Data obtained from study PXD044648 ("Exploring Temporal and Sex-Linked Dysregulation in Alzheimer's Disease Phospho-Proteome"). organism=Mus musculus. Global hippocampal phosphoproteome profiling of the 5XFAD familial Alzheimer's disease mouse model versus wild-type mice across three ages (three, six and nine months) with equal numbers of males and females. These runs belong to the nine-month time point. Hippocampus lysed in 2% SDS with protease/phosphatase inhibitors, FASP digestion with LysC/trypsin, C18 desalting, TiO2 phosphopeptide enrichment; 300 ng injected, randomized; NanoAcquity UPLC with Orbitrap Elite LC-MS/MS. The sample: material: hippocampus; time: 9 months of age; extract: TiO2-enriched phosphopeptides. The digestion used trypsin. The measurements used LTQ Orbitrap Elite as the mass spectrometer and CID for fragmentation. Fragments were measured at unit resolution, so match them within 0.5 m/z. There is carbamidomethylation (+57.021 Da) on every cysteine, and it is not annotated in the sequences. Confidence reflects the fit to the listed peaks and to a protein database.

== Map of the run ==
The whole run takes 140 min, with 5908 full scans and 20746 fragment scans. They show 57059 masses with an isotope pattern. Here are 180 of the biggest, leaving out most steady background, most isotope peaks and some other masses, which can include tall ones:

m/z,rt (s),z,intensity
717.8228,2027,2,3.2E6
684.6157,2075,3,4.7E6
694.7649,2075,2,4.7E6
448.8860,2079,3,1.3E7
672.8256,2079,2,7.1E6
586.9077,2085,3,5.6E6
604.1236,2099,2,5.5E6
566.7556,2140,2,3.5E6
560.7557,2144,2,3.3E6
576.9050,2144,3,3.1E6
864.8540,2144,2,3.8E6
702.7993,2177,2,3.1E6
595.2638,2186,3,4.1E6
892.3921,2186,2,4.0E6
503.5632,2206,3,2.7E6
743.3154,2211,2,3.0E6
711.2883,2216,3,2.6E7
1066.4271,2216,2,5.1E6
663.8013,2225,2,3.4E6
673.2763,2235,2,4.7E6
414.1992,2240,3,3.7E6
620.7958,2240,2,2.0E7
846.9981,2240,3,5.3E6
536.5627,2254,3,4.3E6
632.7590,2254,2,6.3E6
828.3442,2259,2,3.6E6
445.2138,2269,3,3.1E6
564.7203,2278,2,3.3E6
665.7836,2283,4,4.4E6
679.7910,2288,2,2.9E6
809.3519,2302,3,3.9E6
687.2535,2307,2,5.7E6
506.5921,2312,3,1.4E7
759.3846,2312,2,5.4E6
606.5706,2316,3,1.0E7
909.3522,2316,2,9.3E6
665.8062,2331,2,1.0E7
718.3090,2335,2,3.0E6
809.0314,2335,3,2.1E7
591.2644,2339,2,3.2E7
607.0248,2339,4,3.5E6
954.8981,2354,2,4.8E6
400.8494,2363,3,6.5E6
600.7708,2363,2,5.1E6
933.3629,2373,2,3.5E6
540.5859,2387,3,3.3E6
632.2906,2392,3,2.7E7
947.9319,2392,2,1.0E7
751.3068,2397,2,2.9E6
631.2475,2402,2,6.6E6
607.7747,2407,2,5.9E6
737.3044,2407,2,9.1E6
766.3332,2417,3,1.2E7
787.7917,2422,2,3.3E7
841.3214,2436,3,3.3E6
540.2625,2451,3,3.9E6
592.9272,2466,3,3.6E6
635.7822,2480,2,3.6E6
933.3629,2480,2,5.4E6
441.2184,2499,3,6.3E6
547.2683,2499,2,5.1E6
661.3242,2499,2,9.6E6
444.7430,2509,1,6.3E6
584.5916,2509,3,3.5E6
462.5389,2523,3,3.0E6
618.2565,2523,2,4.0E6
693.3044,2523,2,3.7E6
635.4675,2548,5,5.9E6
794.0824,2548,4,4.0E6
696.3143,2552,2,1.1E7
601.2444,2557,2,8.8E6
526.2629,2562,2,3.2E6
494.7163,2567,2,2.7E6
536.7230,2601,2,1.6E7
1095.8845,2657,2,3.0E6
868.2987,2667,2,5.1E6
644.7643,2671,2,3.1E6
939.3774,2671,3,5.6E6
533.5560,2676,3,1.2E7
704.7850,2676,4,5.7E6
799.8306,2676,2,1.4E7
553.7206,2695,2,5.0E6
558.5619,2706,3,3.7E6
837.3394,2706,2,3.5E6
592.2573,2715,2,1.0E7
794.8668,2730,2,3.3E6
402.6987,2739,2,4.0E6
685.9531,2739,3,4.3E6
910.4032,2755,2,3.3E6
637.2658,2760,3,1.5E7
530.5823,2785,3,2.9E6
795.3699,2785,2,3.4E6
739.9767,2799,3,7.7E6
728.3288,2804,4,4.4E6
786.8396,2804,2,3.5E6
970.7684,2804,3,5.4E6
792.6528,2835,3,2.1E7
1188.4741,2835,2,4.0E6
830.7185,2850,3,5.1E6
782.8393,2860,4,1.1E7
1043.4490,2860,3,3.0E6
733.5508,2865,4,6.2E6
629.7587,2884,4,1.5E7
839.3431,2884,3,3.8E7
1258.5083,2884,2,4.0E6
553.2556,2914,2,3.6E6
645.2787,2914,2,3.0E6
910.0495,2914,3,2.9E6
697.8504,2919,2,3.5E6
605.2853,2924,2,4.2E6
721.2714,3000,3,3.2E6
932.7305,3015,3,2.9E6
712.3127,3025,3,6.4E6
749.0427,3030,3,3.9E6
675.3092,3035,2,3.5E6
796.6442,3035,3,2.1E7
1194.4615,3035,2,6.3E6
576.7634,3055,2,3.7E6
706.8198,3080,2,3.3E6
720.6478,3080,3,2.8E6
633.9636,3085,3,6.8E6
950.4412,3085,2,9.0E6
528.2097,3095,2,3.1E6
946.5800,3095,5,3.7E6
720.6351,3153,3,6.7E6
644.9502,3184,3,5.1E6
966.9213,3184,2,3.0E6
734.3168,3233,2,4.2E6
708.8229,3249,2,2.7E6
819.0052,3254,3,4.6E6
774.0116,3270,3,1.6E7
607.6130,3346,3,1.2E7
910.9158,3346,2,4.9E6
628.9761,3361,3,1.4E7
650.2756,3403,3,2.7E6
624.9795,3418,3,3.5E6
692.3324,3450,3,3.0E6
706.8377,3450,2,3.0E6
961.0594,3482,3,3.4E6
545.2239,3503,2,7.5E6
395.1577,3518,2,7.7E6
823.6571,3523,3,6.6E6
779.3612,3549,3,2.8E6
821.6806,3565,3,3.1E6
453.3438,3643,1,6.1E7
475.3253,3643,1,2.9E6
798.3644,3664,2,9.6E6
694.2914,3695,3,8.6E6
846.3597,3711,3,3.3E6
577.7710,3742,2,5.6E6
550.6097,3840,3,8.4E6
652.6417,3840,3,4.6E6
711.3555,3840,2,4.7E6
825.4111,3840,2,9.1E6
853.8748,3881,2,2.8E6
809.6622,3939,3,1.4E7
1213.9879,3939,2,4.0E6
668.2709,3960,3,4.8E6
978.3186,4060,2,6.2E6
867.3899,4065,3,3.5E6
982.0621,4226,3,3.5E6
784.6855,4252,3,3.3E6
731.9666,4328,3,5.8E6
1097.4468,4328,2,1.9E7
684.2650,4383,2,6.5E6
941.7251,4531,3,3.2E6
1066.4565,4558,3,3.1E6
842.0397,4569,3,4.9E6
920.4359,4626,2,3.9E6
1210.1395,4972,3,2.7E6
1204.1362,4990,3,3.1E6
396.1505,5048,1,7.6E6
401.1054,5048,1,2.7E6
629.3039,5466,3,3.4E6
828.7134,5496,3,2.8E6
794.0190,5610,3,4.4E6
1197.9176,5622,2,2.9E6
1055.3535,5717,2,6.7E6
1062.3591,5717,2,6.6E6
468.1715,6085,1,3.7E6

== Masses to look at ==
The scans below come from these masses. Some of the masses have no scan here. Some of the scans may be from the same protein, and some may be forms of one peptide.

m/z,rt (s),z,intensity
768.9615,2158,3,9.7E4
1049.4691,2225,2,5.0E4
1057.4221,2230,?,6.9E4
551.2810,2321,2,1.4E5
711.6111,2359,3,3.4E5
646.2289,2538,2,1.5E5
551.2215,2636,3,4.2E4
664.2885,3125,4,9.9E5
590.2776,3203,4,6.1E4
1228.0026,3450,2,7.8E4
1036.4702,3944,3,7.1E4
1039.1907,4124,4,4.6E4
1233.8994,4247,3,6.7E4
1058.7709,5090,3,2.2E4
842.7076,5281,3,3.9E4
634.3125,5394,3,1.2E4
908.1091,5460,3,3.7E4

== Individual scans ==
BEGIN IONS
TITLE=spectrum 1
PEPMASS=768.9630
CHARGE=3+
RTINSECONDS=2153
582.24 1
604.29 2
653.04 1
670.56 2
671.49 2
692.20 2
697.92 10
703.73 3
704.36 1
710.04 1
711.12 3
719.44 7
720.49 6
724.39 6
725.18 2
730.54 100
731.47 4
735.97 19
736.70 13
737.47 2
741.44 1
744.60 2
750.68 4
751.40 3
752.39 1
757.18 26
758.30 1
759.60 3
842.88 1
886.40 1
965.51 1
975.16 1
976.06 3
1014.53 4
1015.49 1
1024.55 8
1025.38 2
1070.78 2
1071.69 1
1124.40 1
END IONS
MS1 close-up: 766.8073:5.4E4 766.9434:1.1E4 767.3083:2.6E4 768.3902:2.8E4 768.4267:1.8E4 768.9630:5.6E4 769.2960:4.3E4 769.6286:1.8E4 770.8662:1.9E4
What each peak is: 719.44 (y6), 703.73 (y11²⁺), 1024.55 (y18²⁺), 1014.53 (b18-H2O²⁺), 736.70 (p-H3PO4³⁺)
First choice: EKPNSGGTKS(+79.97)DS(+79.97)AS(+79.97)DSQEIK
Conf.: very low, 15%
Close rivals: EKPNS(+79.97)GGTKS(+79.97)DSAS(+79.97)DSQEIK - very low, 15%; EKPNS(+79.97)GGTKSDS(+79.97)AS(+79.97)DSQEIK - very low, 10%; EKPNS(+79.97)GGT(+79.97)KSDSAS(+79.97)DSQEIK - very low, 10%; something unlisted - low, 50%
These differ only in where the modification sits.

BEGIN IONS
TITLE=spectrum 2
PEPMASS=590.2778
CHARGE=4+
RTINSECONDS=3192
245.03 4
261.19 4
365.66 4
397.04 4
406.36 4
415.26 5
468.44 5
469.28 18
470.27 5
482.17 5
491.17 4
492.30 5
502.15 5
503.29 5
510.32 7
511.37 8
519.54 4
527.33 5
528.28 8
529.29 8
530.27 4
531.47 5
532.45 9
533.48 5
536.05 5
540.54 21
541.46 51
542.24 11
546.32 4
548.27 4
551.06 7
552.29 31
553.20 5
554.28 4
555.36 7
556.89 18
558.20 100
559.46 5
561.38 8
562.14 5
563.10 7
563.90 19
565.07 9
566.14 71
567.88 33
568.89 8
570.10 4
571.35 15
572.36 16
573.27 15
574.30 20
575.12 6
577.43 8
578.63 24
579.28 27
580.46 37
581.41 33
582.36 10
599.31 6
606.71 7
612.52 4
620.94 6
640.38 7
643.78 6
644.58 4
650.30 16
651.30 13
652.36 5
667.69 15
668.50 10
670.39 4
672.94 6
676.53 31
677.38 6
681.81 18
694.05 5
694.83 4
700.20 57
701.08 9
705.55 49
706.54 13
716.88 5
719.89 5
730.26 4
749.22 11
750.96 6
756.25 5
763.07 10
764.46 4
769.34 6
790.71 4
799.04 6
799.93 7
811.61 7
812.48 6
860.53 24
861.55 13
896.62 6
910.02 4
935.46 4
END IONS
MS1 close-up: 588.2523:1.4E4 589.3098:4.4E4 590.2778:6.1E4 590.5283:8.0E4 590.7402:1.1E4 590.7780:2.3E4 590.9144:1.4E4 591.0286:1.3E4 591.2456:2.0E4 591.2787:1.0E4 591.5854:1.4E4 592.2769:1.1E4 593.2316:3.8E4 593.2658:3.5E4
What each peak is: 469.28 (y4), 540.54 (y5 +A), 567.88 (y11²⁺), 676.53 (y18³⁺), 700.20 (y19³⁺ +A), 749.22 (y20³⁺ +M(+15.99)), 261.19 (b2 +IM(+15.99)), 860.53 (b15²⁺), 563.90 (b10-H3PO4²⁺), 896.62 (b17-H3PO4²⁺), 705.55 (b20-H3PO4³⁺), 566.14 (p-H3PO4⁴⁺), 470.27 (y4 iso1)
First choice: IM(+15.99)APPERDMS(+79.97)PPEGDVAPPKK
Conf.: medium, 70%
Close rivals: IMAPPERDM(+15.99)S(+79.97)PPEGDVAPPKK - very low, 25%
These differ only in where the modification sits.

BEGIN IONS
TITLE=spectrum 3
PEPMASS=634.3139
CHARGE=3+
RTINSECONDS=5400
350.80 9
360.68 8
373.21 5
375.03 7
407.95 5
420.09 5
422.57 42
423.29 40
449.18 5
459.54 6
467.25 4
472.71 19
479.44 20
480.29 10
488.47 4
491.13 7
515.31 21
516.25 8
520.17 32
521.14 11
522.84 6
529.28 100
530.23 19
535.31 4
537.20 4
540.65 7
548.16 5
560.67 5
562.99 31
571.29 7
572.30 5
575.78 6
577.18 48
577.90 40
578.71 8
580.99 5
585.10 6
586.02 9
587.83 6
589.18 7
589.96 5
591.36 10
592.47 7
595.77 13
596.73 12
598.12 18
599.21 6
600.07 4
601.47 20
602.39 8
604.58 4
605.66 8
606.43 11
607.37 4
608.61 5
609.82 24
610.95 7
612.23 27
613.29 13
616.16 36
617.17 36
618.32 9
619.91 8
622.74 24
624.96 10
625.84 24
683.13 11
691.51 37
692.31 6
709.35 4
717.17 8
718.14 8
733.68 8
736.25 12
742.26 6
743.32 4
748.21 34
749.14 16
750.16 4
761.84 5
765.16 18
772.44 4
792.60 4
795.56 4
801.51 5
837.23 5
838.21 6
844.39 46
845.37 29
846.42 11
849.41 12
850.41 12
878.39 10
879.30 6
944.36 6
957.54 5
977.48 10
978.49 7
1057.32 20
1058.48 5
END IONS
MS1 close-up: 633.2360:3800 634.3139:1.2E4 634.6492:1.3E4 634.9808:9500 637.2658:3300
What each peak is: 373.21 (y3 +PEK), 844.39 (y7), 957.54 (y8 +I), 479.44 (y8²⁺), 577.18 (y10²⁺ +PV), 748.21 (b6), 423.29 (b7²⁺ +P), 944.36 (b8 +V), 472.71 (b8²⁺), 1057.32 (b9 +I), 765.16 (b13²⁺), 878.39 (b15²⁺ +PE), 537.20 (b5-H3PO4), 586.02 (b11-H3PO4²⁺), 520.17 (y4 or b4), 529.28 (b9²⁺ or y9²⁺), 691.51 (y12²⁺ or b12²⁺), 749.14 (b6 iso1), 1058.48 (b9 iso1)
First choice: S(+79.97)HSQDIPVIPNLFPEK
Conf.: low, 55%
Close rivals: SHS(+79.97)QDIPVIPNLFPEK - low, 40%
These differ only in where the modification sits.

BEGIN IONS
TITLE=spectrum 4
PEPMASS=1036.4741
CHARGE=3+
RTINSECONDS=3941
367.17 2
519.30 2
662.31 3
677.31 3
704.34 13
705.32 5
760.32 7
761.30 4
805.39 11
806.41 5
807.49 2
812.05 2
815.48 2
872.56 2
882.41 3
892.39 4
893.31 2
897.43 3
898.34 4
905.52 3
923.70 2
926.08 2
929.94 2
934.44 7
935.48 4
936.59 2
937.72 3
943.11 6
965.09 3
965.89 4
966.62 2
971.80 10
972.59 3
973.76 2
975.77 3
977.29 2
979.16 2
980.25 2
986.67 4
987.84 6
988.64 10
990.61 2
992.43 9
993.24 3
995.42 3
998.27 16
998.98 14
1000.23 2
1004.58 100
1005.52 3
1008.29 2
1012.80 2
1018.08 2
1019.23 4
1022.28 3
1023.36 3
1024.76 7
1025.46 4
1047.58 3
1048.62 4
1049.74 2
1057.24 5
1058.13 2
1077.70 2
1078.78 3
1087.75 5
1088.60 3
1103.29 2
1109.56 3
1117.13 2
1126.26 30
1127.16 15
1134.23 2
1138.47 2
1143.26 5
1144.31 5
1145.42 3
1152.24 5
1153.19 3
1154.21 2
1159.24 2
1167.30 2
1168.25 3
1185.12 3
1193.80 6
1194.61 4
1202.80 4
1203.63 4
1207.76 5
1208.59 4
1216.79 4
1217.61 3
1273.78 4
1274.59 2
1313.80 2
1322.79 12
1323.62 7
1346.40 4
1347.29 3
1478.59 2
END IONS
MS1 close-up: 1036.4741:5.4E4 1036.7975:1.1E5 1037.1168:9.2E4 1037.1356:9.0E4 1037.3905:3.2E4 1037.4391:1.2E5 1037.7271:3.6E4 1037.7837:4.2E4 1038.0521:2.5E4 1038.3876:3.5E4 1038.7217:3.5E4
What each peak is: 704.34 (y6), 805.39 (y7 +T), 934.44 (y8 +E), 1047.58 (y9 +L), 1057.24 (y19²⁺), 998.27 (y27³⁺), 995.42 (b9), 815.48 (b15²⁺), 992.43 (y27-H2O³⁺), 897.43 (b9-H3PO4), 1103.29 (b21-H3PO4²⁺), 806.41 (y7 iso1), 935.48 (y8 iso1)
First choice: DTS(+79.97)LPKGDTPPPETITDTNLETPSDTER
Conf.: low, 40%
Close rivals: DTSLPKGDT(+79.97)PPPETITDTNLETPSDTER - very low, 15%; DT(+79.97)SLPKGDTPPPETITDTNLETPSDTER - very low, 15%; DTSLPKGDTPPPET(+79.97)ITDTNLETPSDTER - very low, 15%; something unlisted - very low, 15%
These differ only in where the modification sits.

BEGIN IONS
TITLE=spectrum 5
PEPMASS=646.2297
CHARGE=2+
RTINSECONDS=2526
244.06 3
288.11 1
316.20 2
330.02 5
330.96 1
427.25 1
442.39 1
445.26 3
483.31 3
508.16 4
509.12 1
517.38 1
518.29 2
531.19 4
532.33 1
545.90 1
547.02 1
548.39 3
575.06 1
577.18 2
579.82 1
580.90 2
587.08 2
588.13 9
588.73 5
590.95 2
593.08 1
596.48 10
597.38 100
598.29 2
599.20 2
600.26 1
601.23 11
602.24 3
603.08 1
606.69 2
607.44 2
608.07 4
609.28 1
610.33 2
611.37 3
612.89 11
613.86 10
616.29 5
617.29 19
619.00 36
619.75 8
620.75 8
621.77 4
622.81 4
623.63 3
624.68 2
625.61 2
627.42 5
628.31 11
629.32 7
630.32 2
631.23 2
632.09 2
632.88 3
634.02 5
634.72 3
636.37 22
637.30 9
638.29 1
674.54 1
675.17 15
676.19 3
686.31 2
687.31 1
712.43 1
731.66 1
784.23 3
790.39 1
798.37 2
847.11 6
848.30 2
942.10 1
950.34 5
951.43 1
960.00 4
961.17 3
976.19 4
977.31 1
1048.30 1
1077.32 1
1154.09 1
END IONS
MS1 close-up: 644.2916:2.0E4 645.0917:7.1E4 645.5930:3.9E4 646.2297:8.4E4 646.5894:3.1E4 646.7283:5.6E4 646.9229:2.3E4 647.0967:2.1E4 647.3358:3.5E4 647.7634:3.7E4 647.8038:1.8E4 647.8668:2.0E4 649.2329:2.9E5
What each peak is: 244.06 (y2 +PQ), 508.16 (y4 +PS(+79.97)), 675.17 (y5 +S(+79.97)), 847.11 (y7 +GD), 976.19 (y8 +E), 316.20 (b3 +TLT), 445.26 (b4 +E), 617.29 (b6 +GD), 784.23 (b7 +S(+79.97)), 577.18 (y5-H3PO4), 686.31 (b7-H3PO4), 950.34 (b9-H3PO4), 597.38 (p-H3PO4²⁺), 509.12 (y4 iso1), 676.19 (y5 iso1), 687.31 (b7-H3PO4 iso1), 848.30 (y7 iso1), 951.43 (b9-H3PO4 iso1), 977.31 (y8 iso1)
First choice: TLTEGDS(+79.97)PS(+79.97)PQ
Conf.: high, 99%

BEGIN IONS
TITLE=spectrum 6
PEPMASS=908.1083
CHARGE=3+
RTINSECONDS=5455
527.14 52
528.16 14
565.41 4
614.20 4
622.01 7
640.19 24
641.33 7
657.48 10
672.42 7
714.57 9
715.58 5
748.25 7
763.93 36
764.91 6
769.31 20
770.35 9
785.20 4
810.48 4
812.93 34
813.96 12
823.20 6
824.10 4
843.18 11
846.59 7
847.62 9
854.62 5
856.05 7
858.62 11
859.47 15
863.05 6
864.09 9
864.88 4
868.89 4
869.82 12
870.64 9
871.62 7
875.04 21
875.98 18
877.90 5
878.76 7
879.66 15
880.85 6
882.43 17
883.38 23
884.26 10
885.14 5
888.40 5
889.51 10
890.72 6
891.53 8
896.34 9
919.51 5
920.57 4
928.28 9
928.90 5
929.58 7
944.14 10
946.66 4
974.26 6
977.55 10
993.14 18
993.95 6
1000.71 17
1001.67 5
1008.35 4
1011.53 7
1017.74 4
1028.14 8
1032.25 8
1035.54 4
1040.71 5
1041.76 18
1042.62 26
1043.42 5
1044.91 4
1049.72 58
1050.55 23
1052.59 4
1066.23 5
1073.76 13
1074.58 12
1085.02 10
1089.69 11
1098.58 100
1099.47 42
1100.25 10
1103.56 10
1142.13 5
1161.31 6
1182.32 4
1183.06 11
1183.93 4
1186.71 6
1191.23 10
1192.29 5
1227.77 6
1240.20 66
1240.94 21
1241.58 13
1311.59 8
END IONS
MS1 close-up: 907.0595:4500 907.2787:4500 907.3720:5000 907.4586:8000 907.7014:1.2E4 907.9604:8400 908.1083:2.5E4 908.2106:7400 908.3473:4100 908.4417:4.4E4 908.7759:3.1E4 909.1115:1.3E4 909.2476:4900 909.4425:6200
What each peak is: 527.14 (y5), 640.19 (y6 +L), 769.31 (y7 +E), 882.43 (y8 +L), 1011.53 (y9 +E), 1311.59 (y12 +NVS), 875.04 (y17²⁺), 974.26 (b8), 812.93 (b15²⁺), 977.55 (b18²⁺ +SEL), 1041.76 (b19²⁺ +E), 1240.20 (b23²⁺), 622.01 (b12-H3PO4²⁺), 657.48 (b13-H3PO4²⁺), 714.57 (b14-H3PO4²⁺), 993.14 (b19-H3PO4²⁺), 1049.72 (b20-H3PO4²⁺), 1098.58 (y10 or b20²⁺), 1191.23 (b23-H3PO4²⁺ or y22²⁺), 528.16 (y5 iso1), 641.33 (y6 iso1), 770.35 (y7 iso1)
First choice: IARLS(+79.97)S(+79.97)GEGPVLANVSELELPADPK
Conf.: high, 99%

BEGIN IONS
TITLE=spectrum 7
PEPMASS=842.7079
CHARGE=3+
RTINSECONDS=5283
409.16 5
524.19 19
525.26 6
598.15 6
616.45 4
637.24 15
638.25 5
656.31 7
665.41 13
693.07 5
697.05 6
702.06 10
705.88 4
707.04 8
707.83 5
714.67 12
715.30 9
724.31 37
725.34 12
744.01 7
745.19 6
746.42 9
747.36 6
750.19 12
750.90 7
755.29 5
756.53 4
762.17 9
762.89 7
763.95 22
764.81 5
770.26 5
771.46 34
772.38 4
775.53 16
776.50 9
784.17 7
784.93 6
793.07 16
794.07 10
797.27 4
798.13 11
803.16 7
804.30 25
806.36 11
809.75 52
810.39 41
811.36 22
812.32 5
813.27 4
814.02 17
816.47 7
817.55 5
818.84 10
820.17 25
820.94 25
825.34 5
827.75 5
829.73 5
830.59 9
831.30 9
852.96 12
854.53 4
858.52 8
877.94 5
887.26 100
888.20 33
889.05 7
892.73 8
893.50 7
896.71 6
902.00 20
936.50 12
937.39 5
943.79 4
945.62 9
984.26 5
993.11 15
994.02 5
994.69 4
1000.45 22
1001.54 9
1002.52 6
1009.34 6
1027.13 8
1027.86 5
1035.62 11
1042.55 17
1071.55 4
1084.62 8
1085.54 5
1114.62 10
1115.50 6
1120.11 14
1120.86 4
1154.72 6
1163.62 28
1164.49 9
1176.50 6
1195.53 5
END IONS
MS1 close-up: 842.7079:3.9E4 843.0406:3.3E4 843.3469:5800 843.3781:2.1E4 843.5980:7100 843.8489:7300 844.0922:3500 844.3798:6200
What each peak is: 409.16 (y3 +AYR), 524.19 (y4 +D), 637.24 (y5 +I), 724.31 (y6 +S), 1000.45 (y8 +LY), 750.19 (y12²⁺), 858.52 (y14²⁺ +SE), 1027.13 (y17²⁺ +S(+79.97)LG), 1084.62 (y18²⁺ +D), 1120.11 (y19²⁺ +A), 1163.62 (y20²⁺ +S), 763.95 (b14²⁺), 902.00 (b16²⁺ +LY), 945.62 (b17²⁺ +S), 1176.50 (b21²⁺), 1035.62 (y18-H3PO4²⁺), 1114.62 (y20-H3PO4²⁺), 656.31 (b7-H3PO4), 1009.34 (b10-H2O), 771.46 (b15-H3PO4²⁺), 852.96 (b16-H3PO4²⁺), 936.50 (b17-H2O²⁺), 993.11 (b18-H2O²⁺), 887.26 (y7 or y15²⁺), 809.75 (p-H3PO4³⁺), 525.26 (y4 iso1), 638.25 (y5 iso1), 725.34 (y6 iso1), 1001.54 (y8 iso1)
First choice: AESADS(+79.97)LGSEDRDLLYSIDAYR
Conf.: medium, 80%
Close rivals: AESADSLGS(+79.97)EDRDLLYSIDAYR - very low, 15%
These differ only in where the modification sits.

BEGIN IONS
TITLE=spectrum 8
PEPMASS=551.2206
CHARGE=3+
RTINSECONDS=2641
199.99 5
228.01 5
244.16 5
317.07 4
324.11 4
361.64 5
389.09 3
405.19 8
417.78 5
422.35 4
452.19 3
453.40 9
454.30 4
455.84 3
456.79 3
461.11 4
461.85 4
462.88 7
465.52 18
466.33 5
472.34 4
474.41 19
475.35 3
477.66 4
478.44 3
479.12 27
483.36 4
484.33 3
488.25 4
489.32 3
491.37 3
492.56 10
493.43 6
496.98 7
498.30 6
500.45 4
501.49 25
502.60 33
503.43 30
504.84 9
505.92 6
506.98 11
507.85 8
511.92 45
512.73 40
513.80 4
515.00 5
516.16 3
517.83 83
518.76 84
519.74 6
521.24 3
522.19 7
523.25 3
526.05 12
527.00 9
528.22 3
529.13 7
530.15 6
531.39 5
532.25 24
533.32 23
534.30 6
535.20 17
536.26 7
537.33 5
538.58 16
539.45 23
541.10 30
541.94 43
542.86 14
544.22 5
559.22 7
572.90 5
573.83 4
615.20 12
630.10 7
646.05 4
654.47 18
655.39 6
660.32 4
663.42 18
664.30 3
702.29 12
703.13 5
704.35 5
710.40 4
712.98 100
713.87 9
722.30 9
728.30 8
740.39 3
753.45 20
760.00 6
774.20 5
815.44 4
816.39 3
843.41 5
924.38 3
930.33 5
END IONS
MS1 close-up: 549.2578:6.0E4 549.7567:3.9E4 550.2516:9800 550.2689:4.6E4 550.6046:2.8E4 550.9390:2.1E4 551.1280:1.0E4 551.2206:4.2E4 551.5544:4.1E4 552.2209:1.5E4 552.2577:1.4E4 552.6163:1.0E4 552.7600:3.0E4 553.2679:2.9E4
What each peak is: 615.20 (y5), 728.30 (y6 +L), 843.41 (y7 +D), 930.33 (y8 +S), 465.52 (y8²⁺), 488.25 (b4), 559.22 (b5 +A), 722.30 (b6 +Y), 405.19 (b7²⁺ +S), 924.38 (b8 +D), 753.45 (b13²⁺), 541.10 (b5-H2O), 518.76 (p-H3PO4³⁺)
First choice: RDTDAYSDLS(+79.97)DGEK
Conf.: high, 98%

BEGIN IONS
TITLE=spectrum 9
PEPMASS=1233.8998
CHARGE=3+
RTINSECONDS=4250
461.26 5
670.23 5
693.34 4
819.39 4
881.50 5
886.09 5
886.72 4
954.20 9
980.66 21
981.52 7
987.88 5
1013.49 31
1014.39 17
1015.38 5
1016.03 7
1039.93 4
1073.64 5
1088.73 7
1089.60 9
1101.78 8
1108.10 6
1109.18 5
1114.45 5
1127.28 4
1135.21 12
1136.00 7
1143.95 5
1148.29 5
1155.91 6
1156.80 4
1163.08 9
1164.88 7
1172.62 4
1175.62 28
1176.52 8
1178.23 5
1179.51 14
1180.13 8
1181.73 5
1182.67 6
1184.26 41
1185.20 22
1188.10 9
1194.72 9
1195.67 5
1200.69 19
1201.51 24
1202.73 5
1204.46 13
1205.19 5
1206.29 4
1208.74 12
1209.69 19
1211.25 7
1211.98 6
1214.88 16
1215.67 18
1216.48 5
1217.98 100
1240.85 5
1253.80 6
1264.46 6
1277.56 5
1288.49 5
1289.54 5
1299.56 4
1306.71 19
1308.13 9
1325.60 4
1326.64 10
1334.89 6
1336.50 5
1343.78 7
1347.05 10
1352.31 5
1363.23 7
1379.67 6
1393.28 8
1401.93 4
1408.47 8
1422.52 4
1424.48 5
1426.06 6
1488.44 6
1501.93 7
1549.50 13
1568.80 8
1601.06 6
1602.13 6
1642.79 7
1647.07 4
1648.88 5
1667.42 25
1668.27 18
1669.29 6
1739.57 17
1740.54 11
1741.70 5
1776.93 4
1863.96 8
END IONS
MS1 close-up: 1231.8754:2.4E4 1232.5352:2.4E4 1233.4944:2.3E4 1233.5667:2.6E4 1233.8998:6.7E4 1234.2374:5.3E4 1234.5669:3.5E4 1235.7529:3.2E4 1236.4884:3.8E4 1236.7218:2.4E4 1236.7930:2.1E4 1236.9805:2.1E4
What each peak is: 819.39 (y9), 1013.49 (y11 +PP), 1114.45 (y12 +T), 1201.51 (y13 +S), 1288.49 (y14 +S), 980.66 (y21²⁺), 1016.03 (y22²⁺ +A), 1379.67 (y29²⁺), 1601.06 (y34²⁺), 1739.57 (b18), 1776.93 (b38²⁺), 1200.69 (b26-H3PO4²⁺), 1014.39 (y11 iso1), 1289.54 (y14 iso1), 1740.54 (b18 iso1)
First choice: VGIVEPSSATS(+79.97)GDSDDAAPSSSSILSSTPPSASTSPAAK isolated at M+1
Conf.: very low, 25%
Close rivals: VGIVEPSS(+79.97)ATSGDSDDAAPSSSSILSSTPPSASTSPAAK isolated at M+1 - very low, 20%; VGIVEPS(+79.97)SATSGDSDDAAPSSSSILSSTPPSASTSPAAK isolated at M+1 - very low, 20%; VGIVEPSSATSGDS(+79.97)DDAAPSSSSILSSTPPSASTSPAAK isolated at M+1 - very low, 10%; something unlisted - very low, 25%
These differ only in where the modification sits.

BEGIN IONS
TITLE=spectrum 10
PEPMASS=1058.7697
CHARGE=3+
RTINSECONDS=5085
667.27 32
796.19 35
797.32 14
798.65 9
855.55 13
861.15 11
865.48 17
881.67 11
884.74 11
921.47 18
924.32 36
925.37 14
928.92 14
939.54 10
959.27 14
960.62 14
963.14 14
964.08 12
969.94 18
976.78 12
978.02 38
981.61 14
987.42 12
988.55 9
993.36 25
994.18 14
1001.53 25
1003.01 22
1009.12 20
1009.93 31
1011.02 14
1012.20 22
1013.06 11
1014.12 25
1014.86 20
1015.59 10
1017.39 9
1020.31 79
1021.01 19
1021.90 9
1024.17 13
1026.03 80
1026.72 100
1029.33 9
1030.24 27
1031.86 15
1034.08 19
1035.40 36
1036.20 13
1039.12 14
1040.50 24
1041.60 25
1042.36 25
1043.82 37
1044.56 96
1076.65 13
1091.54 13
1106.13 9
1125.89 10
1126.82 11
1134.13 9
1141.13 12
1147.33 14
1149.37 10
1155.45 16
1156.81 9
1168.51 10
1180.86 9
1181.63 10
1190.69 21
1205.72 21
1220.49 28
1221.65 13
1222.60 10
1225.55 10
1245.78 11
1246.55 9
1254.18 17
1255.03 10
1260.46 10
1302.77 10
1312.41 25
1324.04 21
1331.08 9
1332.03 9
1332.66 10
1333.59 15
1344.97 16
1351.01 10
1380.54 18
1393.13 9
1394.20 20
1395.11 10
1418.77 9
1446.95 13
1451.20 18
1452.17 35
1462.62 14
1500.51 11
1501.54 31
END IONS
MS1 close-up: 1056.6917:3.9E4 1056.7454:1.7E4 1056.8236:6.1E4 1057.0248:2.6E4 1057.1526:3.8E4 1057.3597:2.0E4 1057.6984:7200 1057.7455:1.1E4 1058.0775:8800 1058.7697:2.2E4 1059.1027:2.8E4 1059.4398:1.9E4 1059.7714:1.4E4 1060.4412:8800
What each peak is: 667.27 (y5), 796.19 (y6 +E), 924.32 (y7 +Q), 978.02 (y15²⁺), 1155.45 (y18²⁺ +PEE), 1324.04 (y20²⁺ +RT(+79.97)), 1380.54 (y21²⁺ +I), 865.48 (b7), 1091.54 (b9 +PE), 1220.49 (b10 +E), 1333.59 (b11 +L), 1462.62 (b12 +E), 1125.89 (b18²⁺), 1451.20 (b23²⁺), 1500.51 (b24²⁺ +V), 1141.13 (b19-H3PO4²⁺), 921.47 (y14²⁺ or b15-H2O²⁺), 1035.40 (y24³⁺ or y8-H2O), 1026.03 (p-H3PO4³⁺), 797.32 (y6 iso1), 925.37 (y7 iso1), 1221.65 (b10 iso1)
First choice: AVLMIRT(+79.97)PEELEDDS(+79.97)DFEQEDYDVR
Conf.: high, 99%

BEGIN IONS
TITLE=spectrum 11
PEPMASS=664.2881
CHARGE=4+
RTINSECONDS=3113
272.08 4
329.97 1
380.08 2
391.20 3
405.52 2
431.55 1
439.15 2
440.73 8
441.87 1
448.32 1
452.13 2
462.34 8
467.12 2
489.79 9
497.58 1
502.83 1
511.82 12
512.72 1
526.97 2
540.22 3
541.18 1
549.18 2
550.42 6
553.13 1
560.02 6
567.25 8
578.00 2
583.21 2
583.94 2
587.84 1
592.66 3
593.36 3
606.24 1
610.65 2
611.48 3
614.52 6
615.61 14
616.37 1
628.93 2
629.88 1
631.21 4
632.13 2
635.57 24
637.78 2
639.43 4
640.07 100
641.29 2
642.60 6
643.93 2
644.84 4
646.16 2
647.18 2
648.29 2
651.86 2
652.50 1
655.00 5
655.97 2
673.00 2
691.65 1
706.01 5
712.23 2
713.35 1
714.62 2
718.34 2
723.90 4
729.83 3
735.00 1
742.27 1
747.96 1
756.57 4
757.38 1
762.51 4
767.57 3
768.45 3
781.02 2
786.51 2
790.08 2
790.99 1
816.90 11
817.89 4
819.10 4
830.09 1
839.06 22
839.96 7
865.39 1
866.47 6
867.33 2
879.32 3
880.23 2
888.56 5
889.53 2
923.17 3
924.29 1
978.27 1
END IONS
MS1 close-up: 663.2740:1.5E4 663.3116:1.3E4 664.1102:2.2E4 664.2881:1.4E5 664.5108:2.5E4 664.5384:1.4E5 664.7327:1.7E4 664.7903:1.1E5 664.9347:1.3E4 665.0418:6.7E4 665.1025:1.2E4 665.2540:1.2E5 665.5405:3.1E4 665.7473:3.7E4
What each peak is: 272.08 (y2 +PR), 540.22 (y4 +TS(+79.97)), 879.32 (y7 +S(+79.97)GD), 489.79 (y8²⁺ +V), 816.90 (y13²⁺), 866.47 (y14²⁺ +V), 462.34 (b9²⁺), 511.82 (b10²⁺ +V), 839.06 (b15²⁺), 888.56 (b16²⁺ +V), 391.20 (y7-H3PO4²⁺), 615.61 (y15³⁺ or b17-H3PO4³⁺), 640.07 (p-H3PO4⁴⁺), 541.18 (y4 iso1)
First choice: AKTDHGAEIVYKS(+79.97)PVVS(+79.97)GDTS(+79.97)PR
Conf.: medium, 80%
Close rivals: AKTDHGAEIVY(+79.97)KSPVVS(+79.97)GDTS(+79.97)PR - very low, 10%
These differ only in where the modification sits.

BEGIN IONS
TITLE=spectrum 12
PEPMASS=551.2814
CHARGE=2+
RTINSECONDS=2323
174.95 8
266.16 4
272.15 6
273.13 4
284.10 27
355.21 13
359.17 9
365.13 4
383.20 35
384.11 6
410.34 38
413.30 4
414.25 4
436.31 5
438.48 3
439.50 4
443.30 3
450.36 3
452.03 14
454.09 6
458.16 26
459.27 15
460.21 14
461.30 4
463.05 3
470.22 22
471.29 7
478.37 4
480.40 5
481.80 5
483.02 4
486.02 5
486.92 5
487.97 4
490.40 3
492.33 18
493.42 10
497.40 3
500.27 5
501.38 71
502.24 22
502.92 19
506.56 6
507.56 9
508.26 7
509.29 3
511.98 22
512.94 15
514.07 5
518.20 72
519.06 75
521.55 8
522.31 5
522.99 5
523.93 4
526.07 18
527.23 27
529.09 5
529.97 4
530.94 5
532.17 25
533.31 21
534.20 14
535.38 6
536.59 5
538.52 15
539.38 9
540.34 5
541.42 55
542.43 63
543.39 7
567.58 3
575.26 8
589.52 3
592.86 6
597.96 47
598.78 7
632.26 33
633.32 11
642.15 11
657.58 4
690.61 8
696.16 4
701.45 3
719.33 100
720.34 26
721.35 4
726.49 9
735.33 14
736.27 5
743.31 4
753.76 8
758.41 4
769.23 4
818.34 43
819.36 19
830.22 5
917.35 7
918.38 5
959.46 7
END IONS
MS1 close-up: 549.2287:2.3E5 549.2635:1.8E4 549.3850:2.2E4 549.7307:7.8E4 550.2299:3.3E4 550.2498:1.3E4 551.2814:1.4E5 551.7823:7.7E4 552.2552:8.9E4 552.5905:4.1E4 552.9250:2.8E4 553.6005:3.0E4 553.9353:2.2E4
What each peak is: 174.95 (y1 +R), 272.15 (y2 +P), 359.17 (y3 +S), 460.21 (y4 +T), 575.26 (y5 +D), 632.26 (y6 +G), 719.33 (y7 +S), 818.34 (y8 +V), 917.35 (y9 +V), 284.10 (b3 +SPV), 383.20 (b4 +V), 470.22 (b5 +S), 527.23 (b6 +G), 642.15 (b7 +D), 743.31 (b8 +T), 266.16 (b3-H2O), 365.13 (b4-H2O), 355.21 (a4), 542.43 (p-H2O²⁺), 384.11 (b4 iso1), 461.30 (y4 iso1), 471.29 (b5 iso1), 633.32 (y6 iso1), 720.34 (y7 iso1), 819.36 (y8 iso1), 918.38 (y9 iso1)
First choice: SPVVSGDTSPR
Conf.: high, 99%

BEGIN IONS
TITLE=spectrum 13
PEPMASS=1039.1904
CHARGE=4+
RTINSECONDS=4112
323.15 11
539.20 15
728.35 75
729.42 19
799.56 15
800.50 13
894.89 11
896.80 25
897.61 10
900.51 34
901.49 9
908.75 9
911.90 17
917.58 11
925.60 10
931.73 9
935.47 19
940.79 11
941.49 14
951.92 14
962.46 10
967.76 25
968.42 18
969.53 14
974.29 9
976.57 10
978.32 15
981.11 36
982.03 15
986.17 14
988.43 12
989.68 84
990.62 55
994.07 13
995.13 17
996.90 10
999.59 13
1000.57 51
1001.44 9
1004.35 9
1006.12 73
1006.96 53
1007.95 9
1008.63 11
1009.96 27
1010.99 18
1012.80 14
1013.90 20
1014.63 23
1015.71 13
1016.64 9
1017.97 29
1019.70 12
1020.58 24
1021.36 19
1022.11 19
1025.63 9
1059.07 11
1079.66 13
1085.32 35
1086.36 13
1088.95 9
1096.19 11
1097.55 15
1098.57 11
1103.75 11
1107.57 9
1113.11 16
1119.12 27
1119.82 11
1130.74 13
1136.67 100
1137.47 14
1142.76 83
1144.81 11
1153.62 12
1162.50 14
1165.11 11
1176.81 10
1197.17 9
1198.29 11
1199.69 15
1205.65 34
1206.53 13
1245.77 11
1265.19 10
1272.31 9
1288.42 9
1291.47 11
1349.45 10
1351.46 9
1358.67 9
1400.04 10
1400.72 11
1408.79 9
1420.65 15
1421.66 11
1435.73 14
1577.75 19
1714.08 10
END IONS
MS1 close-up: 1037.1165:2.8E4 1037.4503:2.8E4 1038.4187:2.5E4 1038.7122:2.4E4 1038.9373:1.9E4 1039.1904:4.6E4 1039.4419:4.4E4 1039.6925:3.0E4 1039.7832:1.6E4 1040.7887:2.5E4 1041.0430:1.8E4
What each peak is: 728.35 (y6), 799.56 (y7 +A), 900.51 (y8 +T), 999.59 (y9 +V), 1205.65 (y34³⁺), 539.20 (b5), 1162.50 (b12), 1291.47 (b13 +E), 1420.65 (b14 +E), 1577.75 (b30²⁺), 1097.55 (y10-NH3), 981.11 (b20-H3PO4²⁺), 1014.63 (p-H3PO4⁴⁺), 729.42 (y6 iso1), 901.49 (y8 iso1), 1098.57 (y10-NH3 iso1), 1421.66 (b14 iso1)
First choice: ESPPQPPADDGAEEPGS(+79.97)ETSDAKST(+79.97)PTAEDVTAPLVDER isolated at M+1
Conf.: very low, 25%
Close rivals: ESPPQPPADDGAEEPGS(+79.97)ETSDAKS(+79.97)TPTAEDVTAPLVDER isolated at M+1 - very low, 15%; ESPPQPPADDGAEEPGS(+79.97)ETS(+79.97)DAKSTPTAEDVTAPLVDER isolated at M+1 - very low, 10%; ESPPQPPADDGAEEPGS(+79.97)ETSDAKSTPT(+79.97)AEDVTAPLVDER isolated at M+1 - very low, 10%; something unlisted - low, 40%
These differ only in where the modification sits.

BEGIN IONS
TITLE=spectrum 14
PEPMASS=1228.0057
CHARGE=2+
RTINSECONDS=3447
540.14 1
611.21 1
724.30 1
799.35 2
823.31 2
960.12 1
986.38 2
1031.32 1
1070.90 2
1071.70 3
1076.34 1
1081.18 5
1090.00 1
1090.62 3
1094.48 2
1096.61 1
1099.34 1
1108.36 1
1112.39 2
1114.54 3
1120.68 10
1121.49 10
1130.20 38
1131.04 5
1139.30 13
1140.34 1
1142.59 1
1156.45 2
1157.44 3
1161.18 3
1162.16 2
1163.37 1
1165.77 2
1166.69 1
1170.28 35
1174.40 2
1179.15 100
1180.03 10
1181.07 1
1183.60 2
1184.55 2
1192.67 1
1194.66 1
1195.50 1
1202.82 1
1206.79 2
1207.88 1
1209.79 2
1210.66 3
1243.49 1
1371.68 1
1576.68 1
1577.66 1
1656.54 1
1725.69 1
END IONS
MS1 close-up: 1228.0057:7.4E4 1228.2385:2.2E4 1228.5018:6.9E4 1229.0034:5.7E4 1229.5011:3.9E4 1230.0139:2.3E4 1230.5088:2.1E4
What each peak is: nothing assigned
First choice: unidentified

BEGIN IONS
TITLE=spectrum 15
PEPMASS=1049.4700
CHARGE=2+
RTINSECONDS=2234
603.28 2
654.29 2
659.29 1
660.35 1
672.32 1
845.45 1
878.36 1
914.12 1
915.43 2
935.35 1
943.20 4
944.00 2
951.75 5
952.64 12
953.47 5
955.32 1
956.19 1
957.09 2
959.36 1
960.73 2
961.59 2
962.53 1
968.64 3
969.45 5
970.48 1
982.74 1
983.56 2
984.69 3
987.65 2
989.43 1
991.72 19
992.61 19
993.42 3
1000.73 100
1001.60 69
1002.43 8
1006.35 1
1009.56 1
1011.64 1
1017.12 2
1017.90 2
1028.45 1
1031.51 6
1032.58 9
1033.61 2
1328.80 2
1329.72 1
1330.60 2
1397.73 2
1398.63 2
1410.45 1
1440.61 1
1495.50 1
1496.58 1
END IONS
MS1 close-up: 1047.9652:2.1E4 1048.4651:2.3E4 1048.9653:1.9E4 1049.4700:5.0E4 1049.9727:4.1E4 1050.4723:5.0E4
What each peak is: 1328.80 (y12), 991.72 (y17²⁺), 1397.73 (y13-H3PO4), 943.20 (y17-H3PO4²⁺), 672.32 (b6-H3PO4), 968.64 (a8), 1000.73 (p-H3PO4²⁺), 1329.72 (y12 iso1), 1398.63 (y13-H3PO4 iso1)
First choice: DACKKS(+79.97)PEQESVSTAPQR
Conf.: fairly high, 90%

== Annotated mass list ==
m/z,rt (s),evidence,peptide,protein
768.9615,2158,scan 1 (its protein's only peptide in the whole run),EKPNSGGTKS(+79.97)DS(+79.97)AS(+79.97)DSQEIK (only a guess),"Nmt2, if the peptide is right (rests on one peptide)"
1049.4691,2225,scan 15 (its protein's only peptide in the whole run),DACKKS(+79.97)PEQESVSTAPQR,Spart (rests on one peptide)
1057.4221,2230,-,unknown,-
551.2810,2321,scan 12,SPVVSGDTSPR,Mapt
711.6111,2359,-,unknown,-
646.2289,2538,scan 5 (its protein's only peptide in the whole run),TLTEGDS(+79.97)PS(+79.97)PQ,Cyb561 (rests on one peptide)
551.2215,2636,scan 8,RDTDAYSDLS(+79.97)DGEK,Fam131b
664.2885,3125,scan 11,AKTDHGAEIVYKS(+79.97)PVVS(+79.97)GDTS(+79.97)PR (site uncertain),Mapt
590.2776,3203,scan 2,IM(+15.99)APPERDMS(+79.97)PPEGDVAPPKK (site uncertain),Cracdl
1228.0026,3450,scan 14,unknown,-
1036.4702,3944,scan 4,DTS(+79.97)LPKGDTPPPETITDTNLETPSDTER (site uncertain),Cracdl
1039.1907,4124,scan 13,ESPPQPPADDGAEEPGS(+79.97)ETSDAKST(+79.97)PTAEDVTAPLVDER isolated at M+1 (only a guess),"Mapt, if the peptide is right"
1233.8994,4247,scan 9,VGIVEPSSATS(+79.97)GDSDDAAPSSSSILSSTPPSASTSPAAK isolated at M+1 (only a guess),"Pacs2, if the peptide is right"
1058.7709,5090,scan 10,AVLMIRT(+79.97)PEELEDDS(+79.97)DFEQEDYDVR,Ctnna2
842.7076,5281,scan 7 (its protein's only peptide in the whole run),AESADS(+79.97)LGSEDRDLLYSIDAYR (site uncertain),Anln (rests on one peptide)
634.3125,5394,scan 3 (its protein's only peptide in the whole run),S(+79.97)HSQDIPVIPNLFPEK (site uncertain),Slc5a6 (rests on one peptide)
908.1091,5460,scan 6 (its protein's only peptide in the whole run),IARLS(+79.97)S(+79.97)GEGPVLANVSELELPADPK,Fgfr3 (rests on one peptide)

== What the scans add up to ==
- Scans 2 and 4: 2 peptides of Capping protein inhibiting regulator of actin like (Cracdl, E9Q3M9). These scans cover residues 498-518 and 652-679 of its 1175 residues.
- Scans 11 and 12: 2 peptides of Microtubule-associated protein tau (Mapt, P10637). These scans cover residues 676-698 of its 733 residues. Scan 13 may belong here too.